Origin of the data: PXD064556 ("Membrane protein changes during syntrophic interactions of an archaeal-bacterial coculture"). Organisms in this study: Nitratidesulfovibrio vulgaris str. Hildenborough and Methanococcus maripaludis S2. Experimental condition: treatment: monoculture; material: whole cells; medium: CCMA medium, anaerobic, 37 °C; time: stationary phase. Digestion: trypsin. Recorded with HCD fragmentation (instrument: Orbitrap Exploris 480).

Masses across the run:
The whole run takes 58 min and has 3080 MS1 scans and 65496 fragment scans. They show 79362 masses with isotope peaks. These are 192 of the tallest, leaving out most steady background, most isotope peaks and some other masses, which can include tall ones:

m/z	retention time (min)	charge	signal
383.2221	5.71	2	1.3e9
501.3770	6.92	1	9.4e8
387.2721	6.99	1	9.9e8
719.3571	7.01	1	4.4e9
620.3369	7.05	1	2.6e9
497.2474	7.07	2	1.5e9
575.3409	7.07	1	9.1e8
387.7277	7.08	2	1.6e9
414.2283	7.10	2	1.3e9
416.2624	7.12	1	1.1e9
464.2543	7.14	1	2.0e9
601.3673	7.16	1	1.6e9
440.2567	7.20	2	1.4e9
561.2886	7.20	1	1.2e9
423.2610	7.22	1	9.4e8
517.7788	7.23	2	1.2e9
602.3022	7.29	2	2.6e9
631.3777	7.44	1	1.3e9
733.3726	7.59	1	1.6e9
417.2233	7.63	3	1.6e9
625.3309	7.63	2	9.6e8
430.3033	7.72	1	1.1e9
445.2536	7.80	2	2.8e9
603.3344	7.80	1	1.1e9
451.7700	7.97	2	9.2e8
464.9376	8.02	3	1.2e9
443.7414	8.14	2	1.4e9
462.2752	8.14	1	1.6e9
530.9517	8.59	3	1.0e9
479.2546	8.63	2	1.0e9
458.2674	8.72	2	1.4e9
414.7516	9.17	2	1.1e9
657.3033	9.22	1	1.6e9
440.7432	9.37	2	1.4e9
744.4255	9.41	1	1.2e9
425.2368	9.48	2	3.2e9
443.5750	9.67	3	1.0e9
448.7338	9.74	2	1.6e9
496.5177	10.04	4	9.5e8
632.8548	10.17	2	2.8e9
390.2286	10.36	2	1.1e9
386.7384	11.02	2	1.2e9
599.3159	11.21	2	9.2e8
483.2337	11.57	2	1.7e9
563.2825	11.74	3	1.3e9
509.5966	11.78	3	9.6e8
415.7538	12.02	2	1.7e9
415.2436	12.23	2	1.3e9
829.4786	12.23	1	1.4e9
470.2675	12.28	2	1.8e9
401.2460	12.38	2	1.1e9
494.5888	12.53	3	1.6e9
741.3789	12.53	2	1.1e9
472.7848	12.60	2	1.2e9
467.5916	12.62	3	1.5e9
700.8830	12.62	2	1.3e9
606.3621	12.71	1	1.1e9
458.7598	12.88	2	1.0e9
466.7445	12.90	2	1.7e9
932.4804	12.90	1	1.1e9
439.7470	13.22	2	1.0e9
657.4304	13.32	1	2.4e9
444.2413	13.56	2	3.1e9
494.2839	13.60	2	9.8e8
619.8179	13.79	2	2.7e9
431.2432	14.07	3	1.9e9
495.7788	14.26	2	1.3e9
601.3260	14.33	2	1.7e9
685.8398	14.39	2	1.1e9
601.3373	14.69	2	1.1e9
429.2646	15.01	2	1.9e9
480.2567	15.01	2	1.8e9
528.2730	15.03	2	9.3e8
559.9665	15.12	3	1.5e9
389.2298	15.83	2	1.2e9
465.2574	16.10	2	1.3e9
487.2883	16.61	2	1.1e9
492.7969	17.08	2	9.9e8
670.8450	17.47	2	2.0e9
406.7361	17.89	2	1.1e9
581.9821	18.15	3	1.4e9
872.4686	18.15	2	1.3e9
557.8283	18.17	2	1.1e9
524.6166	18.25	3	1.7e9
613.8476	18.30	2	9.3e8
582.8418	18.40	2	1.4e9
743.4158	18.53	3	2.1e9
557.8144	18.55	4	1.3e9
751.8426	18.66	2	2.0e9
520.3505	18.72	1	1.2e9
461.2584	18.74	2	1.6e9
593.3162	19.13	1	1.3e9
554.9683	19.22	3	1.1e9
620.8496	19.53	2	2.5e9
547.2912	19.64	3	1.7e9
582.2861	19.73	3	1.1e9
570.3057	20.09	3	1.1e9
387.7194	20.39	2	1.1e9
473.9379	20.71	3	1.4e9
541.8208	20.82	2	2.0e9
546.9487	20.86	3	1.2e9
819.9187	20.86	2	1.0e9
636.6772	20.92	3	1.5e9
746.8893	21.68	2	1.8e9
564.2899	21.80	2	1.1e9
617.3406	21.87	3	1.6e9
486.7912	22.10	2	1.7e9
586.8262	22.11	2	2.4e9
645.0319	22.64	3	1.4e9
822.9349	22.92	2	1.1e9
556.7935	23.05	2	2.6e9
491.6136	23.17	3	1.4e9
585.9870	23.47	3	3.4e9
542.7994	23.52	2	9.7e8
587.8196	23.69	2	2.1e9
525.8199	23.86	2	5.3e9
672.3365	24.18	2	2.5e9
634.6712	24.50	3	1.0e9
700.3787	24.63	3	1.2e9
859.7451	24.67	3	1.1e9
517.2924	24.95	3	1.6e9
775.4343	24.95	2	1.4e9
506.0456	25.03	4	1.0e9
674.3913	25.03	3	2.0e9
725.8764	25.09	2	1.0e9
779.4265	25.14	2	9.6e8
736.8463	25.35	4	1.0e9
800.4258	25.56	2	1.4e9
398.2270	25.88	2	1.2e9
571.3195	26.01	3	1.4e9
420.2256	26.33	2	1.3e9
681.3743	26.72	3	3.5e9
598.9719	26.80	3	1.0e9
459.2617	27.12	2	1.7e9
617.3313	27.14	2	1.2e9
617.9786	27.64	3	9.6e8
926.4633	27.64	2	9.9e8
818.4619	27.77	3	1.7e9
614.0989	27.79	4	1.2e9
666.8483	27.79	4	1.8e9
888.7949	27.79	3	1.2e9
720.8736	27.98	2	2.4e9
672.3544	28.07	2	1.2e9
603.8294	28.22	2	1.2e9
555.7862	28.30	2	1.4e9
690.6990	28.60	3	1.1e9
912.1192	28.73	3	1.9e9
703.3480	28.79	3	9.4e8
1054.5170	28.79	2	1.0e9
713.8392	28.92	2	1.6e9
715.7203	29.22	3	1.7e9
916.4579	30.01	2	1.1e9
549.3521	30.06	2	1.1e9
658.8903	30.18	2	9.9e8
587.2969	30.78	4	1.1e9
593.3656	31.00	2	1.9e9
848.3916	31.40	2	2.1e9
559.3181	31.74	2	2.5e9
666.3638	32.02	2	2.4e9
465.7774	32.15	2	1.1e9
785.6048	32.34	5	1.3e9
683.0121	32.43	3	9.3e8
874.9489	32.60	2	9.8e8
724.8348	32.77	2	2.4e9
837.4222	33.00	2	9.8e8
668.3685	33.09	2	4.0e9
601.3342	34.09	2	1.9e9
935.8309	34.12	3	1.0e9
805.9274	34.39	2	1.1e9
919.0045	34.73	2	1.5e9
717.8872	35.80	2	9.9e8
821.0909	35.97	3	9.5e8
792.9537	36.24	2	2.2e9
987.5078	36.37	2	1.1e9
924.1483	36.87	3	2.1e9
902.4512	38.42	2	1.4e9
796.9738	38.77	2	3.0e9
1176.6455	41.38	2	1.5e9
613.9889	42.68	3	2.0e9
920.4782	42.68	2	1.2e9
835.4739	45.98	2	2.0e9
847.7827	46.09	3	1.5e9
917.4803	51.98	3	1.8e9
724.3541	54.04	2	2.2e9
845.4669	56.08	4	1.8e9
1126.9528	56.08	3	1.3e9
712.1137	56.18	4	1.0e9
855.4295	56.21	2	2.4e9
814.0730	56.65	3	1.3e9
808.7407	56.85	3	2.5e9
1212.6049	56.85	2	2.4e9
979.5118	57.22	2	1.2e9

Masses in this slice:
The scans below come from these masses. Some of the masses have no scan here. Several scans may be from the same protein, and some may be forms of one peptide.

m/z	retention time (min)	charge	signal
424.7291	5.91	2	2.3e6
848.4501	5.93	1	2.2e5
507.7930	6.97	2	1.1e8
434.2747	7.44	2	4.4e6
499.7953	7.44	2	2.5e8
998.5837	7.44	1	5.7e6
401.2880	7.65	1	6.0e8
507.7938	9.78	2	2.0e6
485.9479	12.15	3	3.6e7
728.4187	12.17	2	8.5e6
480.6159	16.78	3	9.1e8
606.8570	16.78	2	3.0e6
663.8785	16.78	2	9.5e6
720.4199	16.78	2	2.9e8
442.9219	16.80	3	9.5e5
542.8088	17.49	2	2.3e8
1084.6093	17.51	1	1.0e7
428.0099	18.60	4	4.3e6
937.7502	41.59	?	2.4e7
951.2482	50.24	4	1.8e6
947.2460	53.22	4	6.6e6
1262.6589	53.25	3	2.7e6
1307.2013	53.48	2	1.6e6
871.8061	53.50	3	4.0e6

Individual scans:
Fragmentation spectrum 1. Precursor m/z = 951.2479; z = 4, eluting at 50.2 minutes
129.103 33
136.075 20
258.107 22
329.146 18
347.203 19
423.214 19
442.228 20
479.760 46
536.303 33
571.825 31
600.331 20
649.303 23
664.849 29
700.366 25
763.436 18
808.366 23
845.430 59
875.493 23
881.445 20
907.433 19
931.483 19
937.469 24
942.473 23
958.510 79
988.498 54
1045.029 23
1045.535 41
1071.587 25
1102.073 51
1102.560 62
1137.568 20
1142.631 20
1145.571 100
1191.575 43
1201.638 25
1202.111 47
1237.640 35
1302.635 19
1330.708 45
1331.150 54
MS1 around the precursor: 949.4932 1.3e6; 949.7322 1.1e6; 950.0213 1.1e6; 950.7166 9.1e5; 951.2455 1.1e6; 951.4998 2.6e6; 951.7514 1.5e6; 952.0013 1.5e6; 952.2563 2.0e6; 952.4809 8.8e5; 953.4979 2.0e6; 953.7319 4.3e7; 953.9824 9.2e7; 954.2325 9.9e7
Peak identities: y3+ +ATR (347.203) | y7+ (808.366) | y8+ +V (907.433) | y12+ (1191.575) | y17++ (881.445) | y19++ +DV (988.498) | y20++ +I (1045.029) | y21++ +N (1102.073) | y22++ +S (1145.571) | y23++ +L (1202.111) | y24++ +A (1237.640) | b5+ (649.303) | b7+ +PV (845.430) | b7++ (423.214) | b8+ +I (958.510) | b8++ (479.760) | b9+ +L (1071.587) | b9++ (536.303) | b10+ +A (1142.631) | b10++ (571.825) | b11++ +G (600.331) | b12++ +E (664.849) | b13++ +A (700.366) | y13-NH3+ (1302.635) | internal-AGE (258.107) | internal-AGEA (329.146) | internal-NIDV (442.228) | y20++ iso1 (1045.535)
Matches:
- MKLM(ox)EPVILAGEALSNIDVDIDVKGGGIVSQMDATR [55%]
- M(ox)KLMEPVILAGEALSNIDVDIDVKGGGIVSQMDATR [35%]
The peaks do not settle the modification site.

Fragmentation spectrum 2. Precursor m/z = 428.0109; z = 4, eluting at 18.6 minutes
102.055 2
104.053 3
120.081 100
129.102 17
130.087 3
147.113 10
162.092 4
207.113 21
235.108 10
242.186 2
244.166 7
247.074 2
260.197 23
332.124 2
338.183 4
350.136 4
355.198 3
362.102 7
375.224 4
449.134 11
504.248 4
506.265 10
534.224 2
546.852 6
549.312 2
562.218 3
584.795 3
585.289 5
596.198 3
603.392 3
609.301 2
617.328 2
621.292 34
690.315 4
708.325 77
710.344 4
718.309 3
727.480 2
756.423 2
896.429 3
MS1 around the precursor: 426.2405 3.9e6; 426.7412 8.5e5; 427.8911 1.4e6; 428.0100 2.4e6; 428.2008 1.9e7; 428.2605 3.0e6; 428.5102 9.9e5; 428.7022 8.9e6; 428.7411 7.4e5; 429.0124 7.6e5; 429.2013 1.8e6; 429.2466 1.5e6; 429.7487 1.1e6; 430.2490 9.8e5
Peak identities: y1+ +K (147.113) | y2+ +P (244.166) | y4+ +ME (504.248) | y5+ +L (617.328) | b9++ (546.852) | b10++ +L (603.392) | y1-H2O+ (129.102) | y1-NH3+ (130.087) | y3-H2O+ (355.198) | Imm-E (102.055) | Imm-M (104.053)
Matches:
- IRINKKPLELMEPK [90%]
Probably co-isolated: FSDMDIK (2+, m/z 428.20): b2+ (235.108) | y2+ (260.197) | b3+ (350.136) | y3+ (375.224) | y4+ (506.265) | y5+ (621.292) | y6+ (708.325)

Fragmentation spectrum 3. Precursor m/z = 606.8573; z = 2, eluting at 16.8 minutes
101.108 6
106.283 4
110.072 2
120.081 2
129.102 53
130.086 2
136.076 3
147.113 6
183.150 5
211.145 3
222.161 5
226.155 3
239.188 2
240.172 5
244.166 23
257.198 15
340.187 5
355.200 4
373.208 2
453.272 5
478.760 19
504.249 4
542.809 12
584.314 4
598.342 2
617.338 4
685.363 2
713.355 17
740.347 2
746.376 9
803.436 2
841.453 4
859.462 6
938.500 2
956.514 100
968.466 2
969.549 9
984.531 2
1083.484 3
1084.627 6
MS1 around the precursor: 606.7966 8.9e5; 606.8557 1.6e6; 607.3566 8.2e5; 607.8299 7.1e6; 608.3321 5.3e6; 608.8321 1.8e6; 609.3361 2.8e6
Relative to scan 2, this peptide measures about 496.31 Da lighter. Shared peaks include that scan's y1+, y2+, y4+ and y5+.
Peak identities: y1+ +K (147.113) | y2+ +P (244.166) | y3+ +E (373.208) | y4+ +M (504.249) | y5+ +L (617.338) | y6+ +E (746.376) | y7+ +L (859.462) | y8+ +P (956.514) | y8++ (478.760) | y9++ +K (542.809) | b2+ +KK (257.198) | b8+ (969.549) | y1-H2O+ (129.102) | y1-NH3+ (130.086) | y2-H2O+ (226.155) | y3-H2O+ (355.200) | y7-H2O+ (841.453) | y8-H2O+ (938.500) | b2-H2O+ (239.188) | b2-NH3+ (240.172) | a1+ (101.108) | prec-NH3++ (598.342) | internal-PL-CO (183.150) | internal-PL (211.145) | internal-PLE (340.187) | internal-PLEL (453.272) | internal-PLELM (584.314) | internal-PLELME (713.355)
Matches:
- KKPLELMEPK [99%]

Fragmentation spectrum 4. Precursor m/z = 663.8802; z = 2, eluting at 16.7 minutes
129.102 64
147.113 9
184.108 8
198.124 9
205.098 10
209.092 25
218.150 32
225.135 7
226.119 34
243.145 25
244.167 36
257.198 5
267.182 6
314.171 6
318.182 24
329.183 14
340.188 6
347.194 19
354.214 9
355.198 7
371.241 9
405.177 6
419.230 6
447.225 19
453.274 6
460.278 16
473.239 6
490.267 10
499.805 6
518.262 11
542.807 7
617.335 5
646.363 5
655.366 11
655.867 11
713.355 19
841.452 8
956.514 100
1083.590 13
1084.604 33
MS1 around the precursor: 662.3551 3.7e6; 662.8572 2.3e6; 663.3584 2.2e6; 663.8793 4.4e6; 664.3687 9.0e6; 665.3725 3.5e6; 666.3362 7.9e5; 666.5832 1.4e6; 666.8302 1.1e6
Against scan 3, this peptide measures about 114.05 Da heavier. The two peak together, so the shorter may have broken off the longer in the ion source. Shared peaks include that scan's y1+, y2+, y5+, y8+ and y9++. Shifted by that mass: scan 3's b2+ to 371.241 (b3+ here), b8+ to 1083.590 (b9+ here).
Peak identities: y1+ +K (147.113) | y2+ +P (244.167) | y5+ +LME (617.335) | y8+ +PLE (956.514) | y9+ +K (1084.604) | y9++ (542.807) | b2+ +NK (243.145) | b3+ +K (371.241) | b9+ (1083.590) | y1-H2O+ (129.102) | y3-H2O+ (355.198) | y7-H2O+ (841.452) | b2-H2O+ (225.135) | b2-NH3+ (226.119) | b3-NH3+ (354.214) | prec-NH3++ (655.366) | internal-KK (257.198) | internal-PLE (340.188) | internal-PLEL (453.274) | internal-PLELME (713.355) | prec-NH3++ iso1 (655.867)
Matches:
- NKKPLELMEPK [99%]

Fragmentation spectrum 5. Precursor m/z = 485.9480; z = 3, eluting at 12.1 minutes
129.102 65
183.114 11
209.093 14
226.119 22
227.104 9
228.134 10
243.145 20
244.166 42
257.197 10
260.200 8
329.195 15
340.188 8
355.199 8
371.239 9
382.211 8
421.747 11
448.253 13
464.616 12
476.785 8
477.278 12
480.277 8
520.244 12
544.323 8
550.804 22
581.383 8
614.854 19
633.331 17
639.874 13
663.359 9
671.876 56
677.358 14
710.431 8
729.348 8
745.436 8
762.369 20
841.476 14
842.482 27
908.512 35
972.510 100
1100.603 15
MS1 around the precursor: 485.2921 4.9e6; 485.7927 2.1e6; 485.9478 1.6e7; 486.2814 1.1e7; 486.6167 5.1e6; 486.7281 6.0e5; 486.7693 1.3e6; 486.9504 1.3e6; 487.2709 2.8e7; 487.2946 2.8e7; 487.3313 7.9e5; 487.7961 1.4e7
Peak identities: y2+ +PK (244.166) | y4+ +M(ox)E (520.244) | y5+ +L (633.331) | y6+ +E (762.369) | y8+ +PL (972.510) | y9+ +K (1100.603) | y9++ (550.804) | y10++ +K (614.854) | y11++ +N (671.876) | y11+++ (448.253) | b2+ +IN (228.134) | b5+ +KKP (581.383) | y1-H2O+ (129.102) | y3-H2O+ (355.199) | y8-CH4SO+ (908.512) | y11-CH4SO++ (639.874) | y11-NH3++ (663.359) | prec-CH4SO+++ (464.616) | prec-NH3+++ (480.277) | internal-EP-H2O (209.093) | internal-EP (227.104) | internal-NK (243.145) | internal-KK (257.197) | internal-PLE (340.188) | internal-NKK (371.239) | internal-PLELM(ox)E (729.348)
Matches:
- INKKPLELM(ox)EPK [99%]

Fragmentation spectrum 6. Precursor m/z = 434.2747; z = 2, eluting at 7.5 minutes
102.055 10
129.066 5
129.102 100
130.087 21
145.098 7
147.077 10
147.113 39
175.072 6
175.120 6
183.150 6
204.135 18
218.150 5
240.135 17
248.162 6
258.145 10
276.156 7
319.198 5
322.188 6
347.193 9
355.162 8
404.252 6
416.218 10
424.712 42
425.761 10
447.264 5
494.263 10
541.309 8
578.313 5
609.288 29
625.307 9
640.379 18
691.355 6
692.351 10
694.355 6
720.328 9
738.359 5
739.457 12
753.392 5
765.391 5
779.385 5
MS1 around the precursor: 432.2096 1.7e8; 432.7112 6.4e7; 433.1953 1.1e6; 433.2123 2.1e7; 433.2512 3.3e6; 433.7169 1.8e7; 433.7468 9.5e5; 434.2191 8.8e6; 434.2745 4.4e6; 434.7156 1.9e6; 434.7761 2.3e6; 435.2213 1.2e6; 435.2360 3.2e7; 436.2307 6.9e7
Peak identities: y1+ +K (147.113) | y2+ +G (204.135) | y4+ +TV (404.252) | y5+ +H (541.309) | y6+ +V (640.379) | y1-H2O+ (129.102) | y1-NH3+ (130.087) | prec-NH3++ (425.761) | internal-TVG-H2O (240.135) | internal-TVG (258.145)
Matches:
- KVVHTVGK [99%]

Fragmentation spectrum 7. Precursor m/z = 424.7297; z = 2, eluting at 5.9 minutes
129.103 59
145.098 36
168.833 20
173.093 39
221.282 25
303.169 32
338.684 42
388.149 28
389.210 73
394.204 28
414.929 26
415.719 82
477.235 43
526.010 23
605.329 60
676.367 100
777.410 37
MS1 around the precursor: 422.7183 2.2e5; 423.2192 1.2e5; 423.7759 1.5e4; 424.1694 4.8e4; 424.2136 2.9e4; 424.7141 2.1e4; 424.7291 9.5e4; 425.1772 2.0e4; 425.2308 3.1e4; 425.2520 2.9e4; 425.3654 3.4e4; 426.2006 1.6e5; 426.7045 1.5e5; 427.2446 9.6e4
Peak identities: y5+ (477.235) | y6+ +K (605.329) | y6++ (303.169) | y7+ +A (676.367) | y7++ (338.684) | y8+ +T (777.410) | y8++ (389.210) | b2+ +AT (173.093) | y1-H2O+ (129.103) | a2+ (145.098) | prec-H2O++ (415.719)
Matches:
- ATAKEGSGK [85%]

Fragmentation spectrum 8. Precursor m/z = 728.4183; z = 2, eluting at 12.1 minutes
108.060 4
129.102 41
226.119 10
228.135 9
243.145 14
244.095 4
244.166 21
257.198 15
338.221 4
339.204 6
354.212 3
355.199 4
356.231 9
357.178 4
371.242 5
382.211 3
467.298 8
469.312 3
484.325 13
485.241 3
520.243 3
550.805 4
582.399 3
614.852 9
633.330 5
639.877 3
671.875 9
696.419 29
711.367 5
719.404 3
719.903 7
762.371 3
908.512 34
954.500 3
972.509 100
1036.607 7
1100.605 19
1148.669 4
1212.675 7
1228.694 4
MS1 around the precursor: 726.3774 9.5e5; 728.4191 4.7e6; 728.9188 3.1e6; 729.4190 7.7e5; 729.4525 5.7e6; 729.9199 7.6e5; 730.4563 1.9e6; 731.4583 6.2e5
Same neutral mass as scan 5, at another charge and at about the same time. Recurring here: scan 5's y4+, y5+, y6+, y8+, y9+, y9++, y10++ and y11++.
Peak identities: y2+ +PK (244.166) | y4+ +M(ox)E (520.243) | y5+ +L (633.330) | y6+ +E (762.371) | y8+ +PL (972.509) | y9+ +K (1100.605) | y9++ (550.805) | y10+ +K (1228.694) | y10++ (614.852) | y11++ +N (671.875) | b2+ +IN (228.135) | b3+ +K (356.231) | b4+ +K (484.325) | b10+ (1212.675) | y1-H2O+ (129.102) | y3-H2O+ (355.199) | y8-CH4SO+ (908.512) | y8-H2O+ (954.500) | y9-CH4SO+ (1036.607) | y11-CH4SO++ (639.877) | b3-H2O+ (338.221) | b3-NH3+ (339.204) | b4-NH3+ (467.298) | b10-CH4SO+ (1148.669) | prec-CH4SO++ (696.419) | prec-NH3++ (719.903) | internal-NK (243.145) | internal-KK (257.198) | internal-NKK (371.242)
Matches:
- INKKPLELM(ox)EPK [99%]

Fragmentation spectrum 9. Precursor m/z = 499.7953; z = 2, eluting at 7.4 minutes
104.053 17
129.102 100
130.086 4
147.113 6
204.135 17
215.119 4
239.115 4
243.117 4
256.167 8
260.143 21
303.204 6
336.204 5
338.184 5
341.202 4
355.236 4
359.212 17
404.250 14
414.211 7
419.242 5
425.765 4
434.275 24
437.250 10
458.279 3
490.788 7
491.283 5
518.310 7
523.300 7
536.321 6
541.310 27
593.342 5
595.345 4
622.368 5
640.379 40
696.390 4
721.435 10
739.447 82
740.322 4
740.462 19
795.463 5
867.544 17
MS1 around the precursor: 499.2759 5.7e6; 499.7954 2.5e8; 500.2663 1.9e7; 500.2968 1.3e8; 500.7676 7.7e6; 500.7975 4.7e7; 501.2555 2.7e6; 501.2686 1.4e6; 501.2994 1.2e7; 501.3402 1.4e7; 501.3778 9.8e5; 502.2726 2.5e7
Compared with scan 6, this peptide measures about 131.04 Da heavier. Shared peaks include that scan's y1+, y2+, y4+, y5+ and y6+.
Peak identities: y1+ +K (147.113) | y2+ +G (204.135) | y3+ +V (303.204) | y4+ +T (404.250) | y5+ +H (541.310) | y6+ +V (640.379) | y7+ +V (739.447) | y8+ +K (867.544) | y8++ (434.275) | b2+ +MK (260.143) | b3+ +V (359.212) | b4+ +V (458.279) | b5+ +H (595.345) | b6+ +T (696.390) | b7+ +V (795.463) | y1-H2O+ (129.102) | y1-NH3+ (130.086) | y5-H2O+ (523.300) | y6-H2O+ (622.368) | y7-H2O+ (721.435) | y8-NH3++ (425.765) | b2-NH3+ (243.117) | b3-H2O+ (341.202) | prec-H2O++ (490.788) | prec-NH3++ (491.283) | internal-HT (239.115) | internal-VVH (336.204) | internal-VHT (338.184) | internal-VVHT (437.250) | Imm-M (104.053)
Matches:
- MKVVHTVGK [99%]

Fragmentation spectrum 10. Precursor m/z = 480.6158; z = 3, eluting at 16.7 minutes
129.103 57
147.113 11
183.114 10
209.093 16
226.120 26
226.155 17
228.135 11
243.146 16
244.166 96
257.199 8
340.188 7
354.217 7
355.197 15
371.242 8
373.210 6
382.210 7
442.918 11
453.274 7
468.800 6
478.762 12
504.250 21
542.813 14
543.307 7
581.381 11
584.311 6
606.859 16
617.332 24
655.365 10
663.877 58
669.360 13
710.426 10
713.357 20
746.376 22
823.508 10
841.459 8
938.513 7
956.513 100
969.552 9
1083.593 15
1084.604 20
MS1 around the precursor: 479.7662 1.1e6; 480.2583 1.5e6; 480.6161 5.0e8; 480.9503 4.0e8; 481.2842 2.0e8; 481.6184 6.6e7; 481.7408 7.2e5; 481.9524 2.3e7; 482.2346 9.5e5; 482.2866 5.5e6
Relative to scan 8, the neutral mass is about 16.00 Da lighter. Shared peaks include that scan's b2+ and y2+. Shifted by that mass: scan 8's y4+ to 504.250, y5+ to 617.332, y6+ to 746.376, y8+ to 956.513, y9+ to 1084.604.
Peak identities: y1+ +K (147.113) | y2+ +P (244.166) | y3+ +E (373.210) | y4+ +M (504.250) | y5+ +L (617.332) | y6+ +E (746.376) | y8+ +PL (956.513) | y8++ (478.762) | y9+ +K (1084.604) | y9++ (542.813) | y10++ +K (606.859) | y11++ +N (663.877) | y11+++ (442.918) | b2+ +IN (228.135) | b5+ +KKP (581.381) | b7+ +LE (823.508) | b8++ +L (468.800) | y1-H2O+ (129.103) | y2-H2O+ (226.155) | y3-H2O+ (355.197) | y7-H2O+ (841.459) | y8-H2O+ (938.513) | y11-NH3++ (655.365) | internal-NK (243.146) | internal-KK (257.199) | internal-PLE (340.188) | internal-NKK (371.242) | internal-PLEL (453.274) | internal-PLELM (584.311) | internal-PLELME (713.357)
Matches:
- INKKPLELMEPK [99%]

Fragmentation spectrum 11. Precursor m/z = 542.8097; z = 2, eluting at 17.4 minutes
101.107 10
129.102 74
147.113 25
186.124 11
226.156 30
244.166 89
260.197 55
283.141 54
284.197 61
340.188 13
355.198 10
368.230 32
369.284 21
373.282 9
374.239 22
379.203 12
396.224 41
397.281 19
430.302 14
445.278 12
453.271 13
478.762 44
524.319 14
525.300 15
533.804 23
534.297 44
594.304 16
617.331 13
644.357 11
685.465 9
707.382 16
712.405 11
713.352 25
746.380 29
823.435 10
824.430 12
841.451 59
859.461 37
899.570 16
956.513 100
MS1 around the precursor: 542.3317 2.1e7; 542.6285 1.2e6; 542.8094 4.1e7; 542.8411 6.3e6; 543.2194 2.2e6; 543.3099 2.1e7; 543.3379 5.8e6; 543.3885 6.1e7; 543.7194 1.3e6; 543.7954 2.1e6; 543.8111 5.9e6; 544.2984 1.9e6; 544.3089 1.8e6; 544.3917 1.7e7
Against scan 3, this peptide measures about 128.10 Da lighter. The peaks in common include that scan's y1+, y2+, y5+, y6+, y7+, y8+ and y8++. Moved by the same mass: that scan's b8+ to 841.451 (b7+ here).
Peak identities: y1+ +K (147.113) | y2+ +P (244.166) | y5+ +LME (617.331) | y6+ +E (746.380) | y7+ +L (859.461) | y8+ +P (956.513) | y8++ (478.762) | b2+ +KP (226.156) | b6+ (712.405) | b7+ +E (841.451) | y1-H2O+ (129.102) | y3-H2O+ (355.198) | b7-H2O+ (823.435) | b7-NH3+ (824.430) | a1+ (101.107) | prec-H2O++ (533.804) | prec-NH3++ (534.297) | internal-PLE (340.188) | internal-PLEL (453.271) | internal-PLELME (713.352)
Matches:
- KPLELMEPK [99%]

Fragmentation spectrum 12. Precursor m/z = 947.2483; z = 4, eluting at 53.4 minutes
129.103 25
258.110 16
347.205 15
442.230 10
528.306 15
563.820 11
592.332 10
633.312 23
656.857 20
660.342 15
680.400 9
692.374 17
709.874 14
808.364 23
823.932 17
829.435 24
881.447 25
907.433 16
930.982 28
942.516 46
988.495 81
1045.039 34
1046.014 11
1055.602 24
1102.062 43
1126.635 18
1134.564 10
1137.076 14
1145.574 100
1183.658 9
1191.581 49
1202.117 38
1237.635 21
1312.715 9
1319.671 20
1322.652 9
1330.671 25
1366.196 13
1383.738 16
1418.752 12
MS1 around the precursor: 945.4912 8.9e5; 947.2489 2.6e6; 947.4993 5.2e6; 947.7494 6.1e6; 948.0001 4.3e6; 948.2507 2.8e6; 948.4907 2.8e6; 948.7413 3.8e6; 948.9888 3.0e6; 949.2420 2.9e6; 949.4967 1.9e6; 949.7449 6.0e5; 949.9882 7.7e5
Peak identities: y3+ +ATR (347.205) | y7+ (808.364) | y8+ +V (907.433) | y11+ +GGI (1134.564) | y12+ +G (1191.581) | y13+ +K (1319.671) | y13++ (660.342) | y14+ +V (1418.752) | y14++ (709.874) | y16++ +ID (823.932) | y17++ +D (881.447) | y18++ +V (930.982) | y19++ +D (988.495) | y20++ +I (1045.039) | y21++ +N (1102.062) | y22++ +S (1145.574) | y23++ +L (1202.117) | y24++ +A (1237.635) | y26++ +GE (1330.671) | y27++ +A (1366.196) | b5+ (633.312) | b7+ +PV (829.435) | b8+ +I (942.516) | b9+ +L (1055.602) | b9++ (528.306) | b10+ +A (1126.635) | b10++ (563.820) | b11+ +G (1183.658) | b11++ (592.332) | b12+ +E (1312.715) | b12++ (656.857) | b13+ +A (1383.738) | b13++ (692.374) | internal-AGE (258.110) | internal-NIDV (442.230)
Matches:
- MKLMEPVILAGEALSNIDVDIDVKGGGIVSQMDATR [99%]

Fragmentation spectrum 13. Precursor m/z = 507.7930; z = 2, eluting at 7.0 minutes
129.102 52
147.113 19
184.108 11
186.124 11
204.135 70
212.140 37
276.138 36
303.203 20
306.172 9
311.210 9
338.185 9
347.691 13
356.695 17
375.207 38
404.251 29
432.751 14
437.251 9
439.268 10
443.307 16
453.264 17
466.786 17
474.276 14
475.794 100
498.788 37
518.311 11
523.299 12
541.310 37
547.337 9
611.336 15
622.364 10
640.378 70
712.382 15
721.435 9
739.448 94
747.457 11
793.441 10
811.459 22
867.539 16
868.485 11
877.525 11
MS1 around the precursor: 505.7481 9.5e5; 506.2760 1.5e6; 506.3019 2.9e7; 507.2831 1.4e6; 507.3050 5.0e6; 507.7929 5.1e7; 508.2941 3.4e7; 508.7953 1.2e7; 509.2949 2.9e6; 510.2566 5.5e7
Relative to scan 9, this peptide measures about 16.00 Da heavier. Recurring here: that scan's y1+, y2+, y3+, y4+, y5+, y6+, y7+ and y8+. Shifted by that mass: that scan's b2+ to 276.138, b3+ to 375.207, b4+ to 474.276, b5+ to 611.336, b6+ to 712.382.
Peak identities: y1+ +K (147.113) | y2+ +G (204.135) | y3+ +V (303.203) | y4+ +T (404.251) | y5+ +H (541.310) | y6+ +V (640.378) | y7+ +V (739.448) | y8+ +K (867.539) | b2+ +M(ox)K (276.138) | b3+ +V (375.207) | b4+ +V (474.276) | b5+ +H (611.336) | b5++ (306.172) | b6+ +T (712.382) | b6++ (356.695) | y1-H2O+ (129.102) | y2-H2O+ (186.124) | y5-H2O+ (523.299) | y6-H2O+ (622.364) | y7-H2O+ (721.435) | b2-CH4SO+ (212.140) | b3-CH4SO+ (311.210) | b5-CH4SO+ (547.337) | b6-H2O++ (347.691) | b7-CH4SO+ (747.457) | b7-H2O+ (793.441) | prec-CH4SO++ (475.794) | prec-H2O++ (498.788) | internal-VHT (338.185) | internal-VVHT (437.251)
Matches:
- M(ox)KVVHTVGK [99%]

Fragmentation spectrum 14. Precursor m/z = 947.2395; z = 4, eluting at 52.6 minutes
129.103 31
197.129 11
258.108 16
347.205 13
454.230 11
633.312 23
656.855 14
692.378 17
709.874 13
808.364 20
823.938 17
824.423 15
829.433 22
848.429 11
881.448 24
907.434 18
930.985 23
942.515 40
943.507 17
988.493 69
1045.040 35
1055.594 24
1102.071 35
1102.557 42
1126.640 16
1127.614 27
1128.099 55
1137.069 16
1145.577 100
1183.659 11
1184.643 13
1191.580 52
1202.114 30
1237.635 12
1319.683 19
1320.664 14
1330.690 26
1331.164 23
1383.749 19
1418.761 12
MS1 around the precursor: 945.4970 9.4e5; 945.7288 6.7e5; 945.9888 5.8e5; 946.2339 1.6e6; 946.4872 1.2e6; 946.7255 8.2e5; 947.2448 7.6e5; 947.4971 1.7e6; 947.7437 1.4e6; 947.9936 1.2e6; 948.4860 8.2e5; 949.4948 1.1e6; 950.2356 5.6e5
The same precursor as scan 12. Recurring here: that scan's y17++, y18++, y19++, y20++, y21++, y22++, y23++ and y24++.
Peak identities: y3+ +ATR (347.205) | y7+ (808.364) | y8+ +V (907.434) | y12+ (1191.580) | y13+ +K (1319.683) | y14+ +V (1418.761) | y14++ (709.874) | y16++ +ID (823.938) | y17++ +D (881.448) | y18++ +V (930.985) | y19++ +D (988.493) | y20++ +I (1045.040) | y21++ +N (1102.071) | y22++ +S (1145.577) | y23++ +L (1202.114) | y24++ +A (1237.635) | b5+ (633.312) | b7+ +PV (829.433) | b8+ +I (942.515) | b9+ +L (1055.594) | b10+ +A (1126.640) | b11+ +G (1183.659) | b12++ +E (656.855) | b13+ +A (1383.749) | b13++ (692.378) | y22-NH3++ (1137.069) | internal-PV (197.129) | internal-AGE (258.108)
Matches:
- MKLMEPVILAGEALSNIDVDIDVKGGGIVSQMDATR [90%]

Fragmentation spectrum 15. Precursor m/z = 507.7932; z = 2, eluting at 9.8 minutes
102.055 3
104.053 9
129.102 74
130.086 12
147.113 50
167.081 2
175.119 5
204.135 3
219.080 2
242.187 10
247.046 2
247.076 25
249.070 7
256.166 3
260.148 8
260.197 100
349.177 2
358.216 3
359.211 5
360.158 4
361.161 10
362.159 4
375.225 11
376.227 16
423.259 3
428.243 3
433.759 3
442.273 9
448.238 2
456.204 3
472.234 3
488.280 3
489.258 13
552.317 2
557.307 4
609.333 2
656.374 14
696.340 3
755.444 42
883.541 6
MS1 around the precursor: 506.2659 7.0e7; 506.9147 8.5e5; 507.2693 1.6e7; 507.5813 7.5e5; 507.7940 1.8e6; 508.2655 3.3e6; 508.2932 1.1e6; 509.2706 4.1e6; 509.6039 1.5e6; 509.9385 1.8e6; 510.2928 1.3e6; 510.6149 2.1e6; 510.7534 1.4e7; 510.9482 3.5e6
Against scan 9, this peptide measures about 16.00 Da heavier. Recurring here: that scan's b2+, b3+, y1+ and y2+. Moved by the same mass, divided by the ion's charge: that scan's y5+ to 557.307, y6+ to 656.374, y7+ to 755.444, y8+ to 883.541, y8++ to 442.273.
Peak identities: y1+ +K (147.113) | y2+ +G (204.135) | y5+ +H(ox)TV (557.307) | y6+ +V (656.374) | y7+ +V (755.444) | y8+ +K (883.541) | y8++ (442.273) | b2+ +MK (260.148) | b3+ +V (359.211) | y1-H2O+ (129.102) | y1-NH3+ (130.086) | y8-NH3++ (433.759) | Imm-M (104.053)
Matches:
- MKVVH(ox)TVGK [70%]

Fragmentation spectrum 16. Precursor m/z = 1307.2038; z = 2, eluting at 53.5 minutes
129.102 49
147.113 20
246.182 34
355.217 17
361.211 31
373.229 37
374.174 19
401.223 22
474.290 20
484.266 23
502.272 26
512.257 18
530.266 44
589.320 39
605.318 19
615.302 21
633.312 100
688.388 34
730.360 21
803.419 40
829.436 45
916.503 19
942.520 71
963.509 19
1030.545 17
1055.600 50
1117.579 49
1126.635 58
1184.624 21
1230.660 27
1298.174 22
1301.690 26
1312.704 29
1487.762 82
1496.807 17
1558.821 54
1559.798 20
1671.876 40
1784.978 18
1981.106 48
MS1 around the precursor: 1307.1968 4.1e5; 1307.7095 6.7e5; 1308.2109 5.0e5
Compared with scan 14, the neutral mass is about 1172.54 Da lighter. Shared peaks include scan 14's b5+, b7+, b8+, b9+ and b10+.
Peak identities: y1+ +K (147.113) | y2+ +V (246.182) | y3+ +D (361.211) | y4+ +I (474.290) | y5+ +D (589.320) | y6+ +V (688.388) | y7+ +D (803.419) | y8+ +I (916.503) | y9+ +N (1030.545) | y10+ +S (1117.579) | y11+ +L (1230.660) | y12+ +A (1301.690) | y14+ +GE (1487.762) | y15+ +A (1558.821) | y16+ +L (1671.876) | y17+ +I (1784.978) | y19+ +PV (1981.106) | b3+ +MKL (373.229) | b5+ +ME (633.312) | b6+ +P (730.360) | b7+ +V (829.436) | b8+ +I (942.520) | b9+ +L (1055.600) | b10+ +A (1126.635) | b12+ +GE (1312.704) | b14+ +AL (1496.807) | b18++ (963.509) | b22++ (1184.624) | y1-H2O+ (129.102) | b3-H2O+ (355.217) | b5-H2O+ (615.302) | a5+ (605.318) | internal-LME (374.174) | internal-KLME (502.272)
Matches:
- MKLMEPVILAGEALSNIDVDIDVK [99%]

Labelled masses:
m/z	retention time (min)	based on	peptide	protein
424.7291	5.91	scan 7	ATAKEGSGK	rps9
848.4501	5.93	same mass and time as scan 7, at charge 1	ATAKEGSGK	rps9
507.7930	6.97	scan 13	M(ox)KVVHTVGK	rps9
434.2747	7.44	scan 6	KVVHTVGK	rps9
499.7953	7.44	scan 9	MKVVHTVGK	rps9
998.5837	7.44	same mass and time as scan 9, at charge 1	MKVVHTVGK	rps9
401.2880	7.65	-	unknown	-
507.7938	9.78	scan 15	MKVVH(ox)TVGK (uncertain)	rps9, if the peptide is right
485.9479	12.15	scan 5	INKKPLELM(ox)EPK	rps9
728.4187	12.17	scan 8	INKKPLELM(ox)EPK	rps9
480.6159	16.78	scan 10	INKKPLELMEPK	rps9
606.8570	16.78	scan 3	KKPLELMEPK	rps9
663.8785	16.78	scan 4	NKKPLELMEPK	rps9
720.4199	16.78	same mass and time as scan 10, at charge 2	INKKPLELMEPK	rps9
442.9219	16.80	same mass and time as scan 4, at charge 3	NKKPLELMEPK	rps9
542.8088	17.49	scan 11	KPLELMEPK	rps9
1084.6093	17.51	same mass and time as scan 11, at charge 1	KPLELMEPK	rps9
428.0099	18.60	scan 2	IRINKKPLELMEPK	rps9
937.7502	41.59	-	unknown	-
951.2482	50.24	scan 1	MKLM(ox)EPVILAGEALSNIDVDIDVKGGGIVSQMDATR (site uncertain)	rps9
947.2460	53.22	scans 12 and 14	MKLMEPVILAGEALSNIDVDIDVKGGGIVSQMDATR	rps9
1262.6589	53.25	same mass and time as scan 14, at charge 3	MKLMEPVILAGEALSNIDVDIDVKGGGIVSQMDATR	rps9
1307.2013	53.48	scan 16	MKLMEPVILAGEALSNIDVDIDVK	rps9
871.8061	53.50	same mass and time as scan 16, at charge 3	MKLMEPVILAGEALSNIDVDIDVK	rps9

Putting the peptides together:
- Scans 1, 2, 3, 4, 5, 6, 7, 8, 9, 10, 11, 12, 13, 14 and 16: 10 peptides of Small ribosomal subunit protein uS9 (rps9, Q6LXM5). These scans cover residues 1-9, 17-39 and 43-78 of its 134 residues. Scan 15 may belong here too.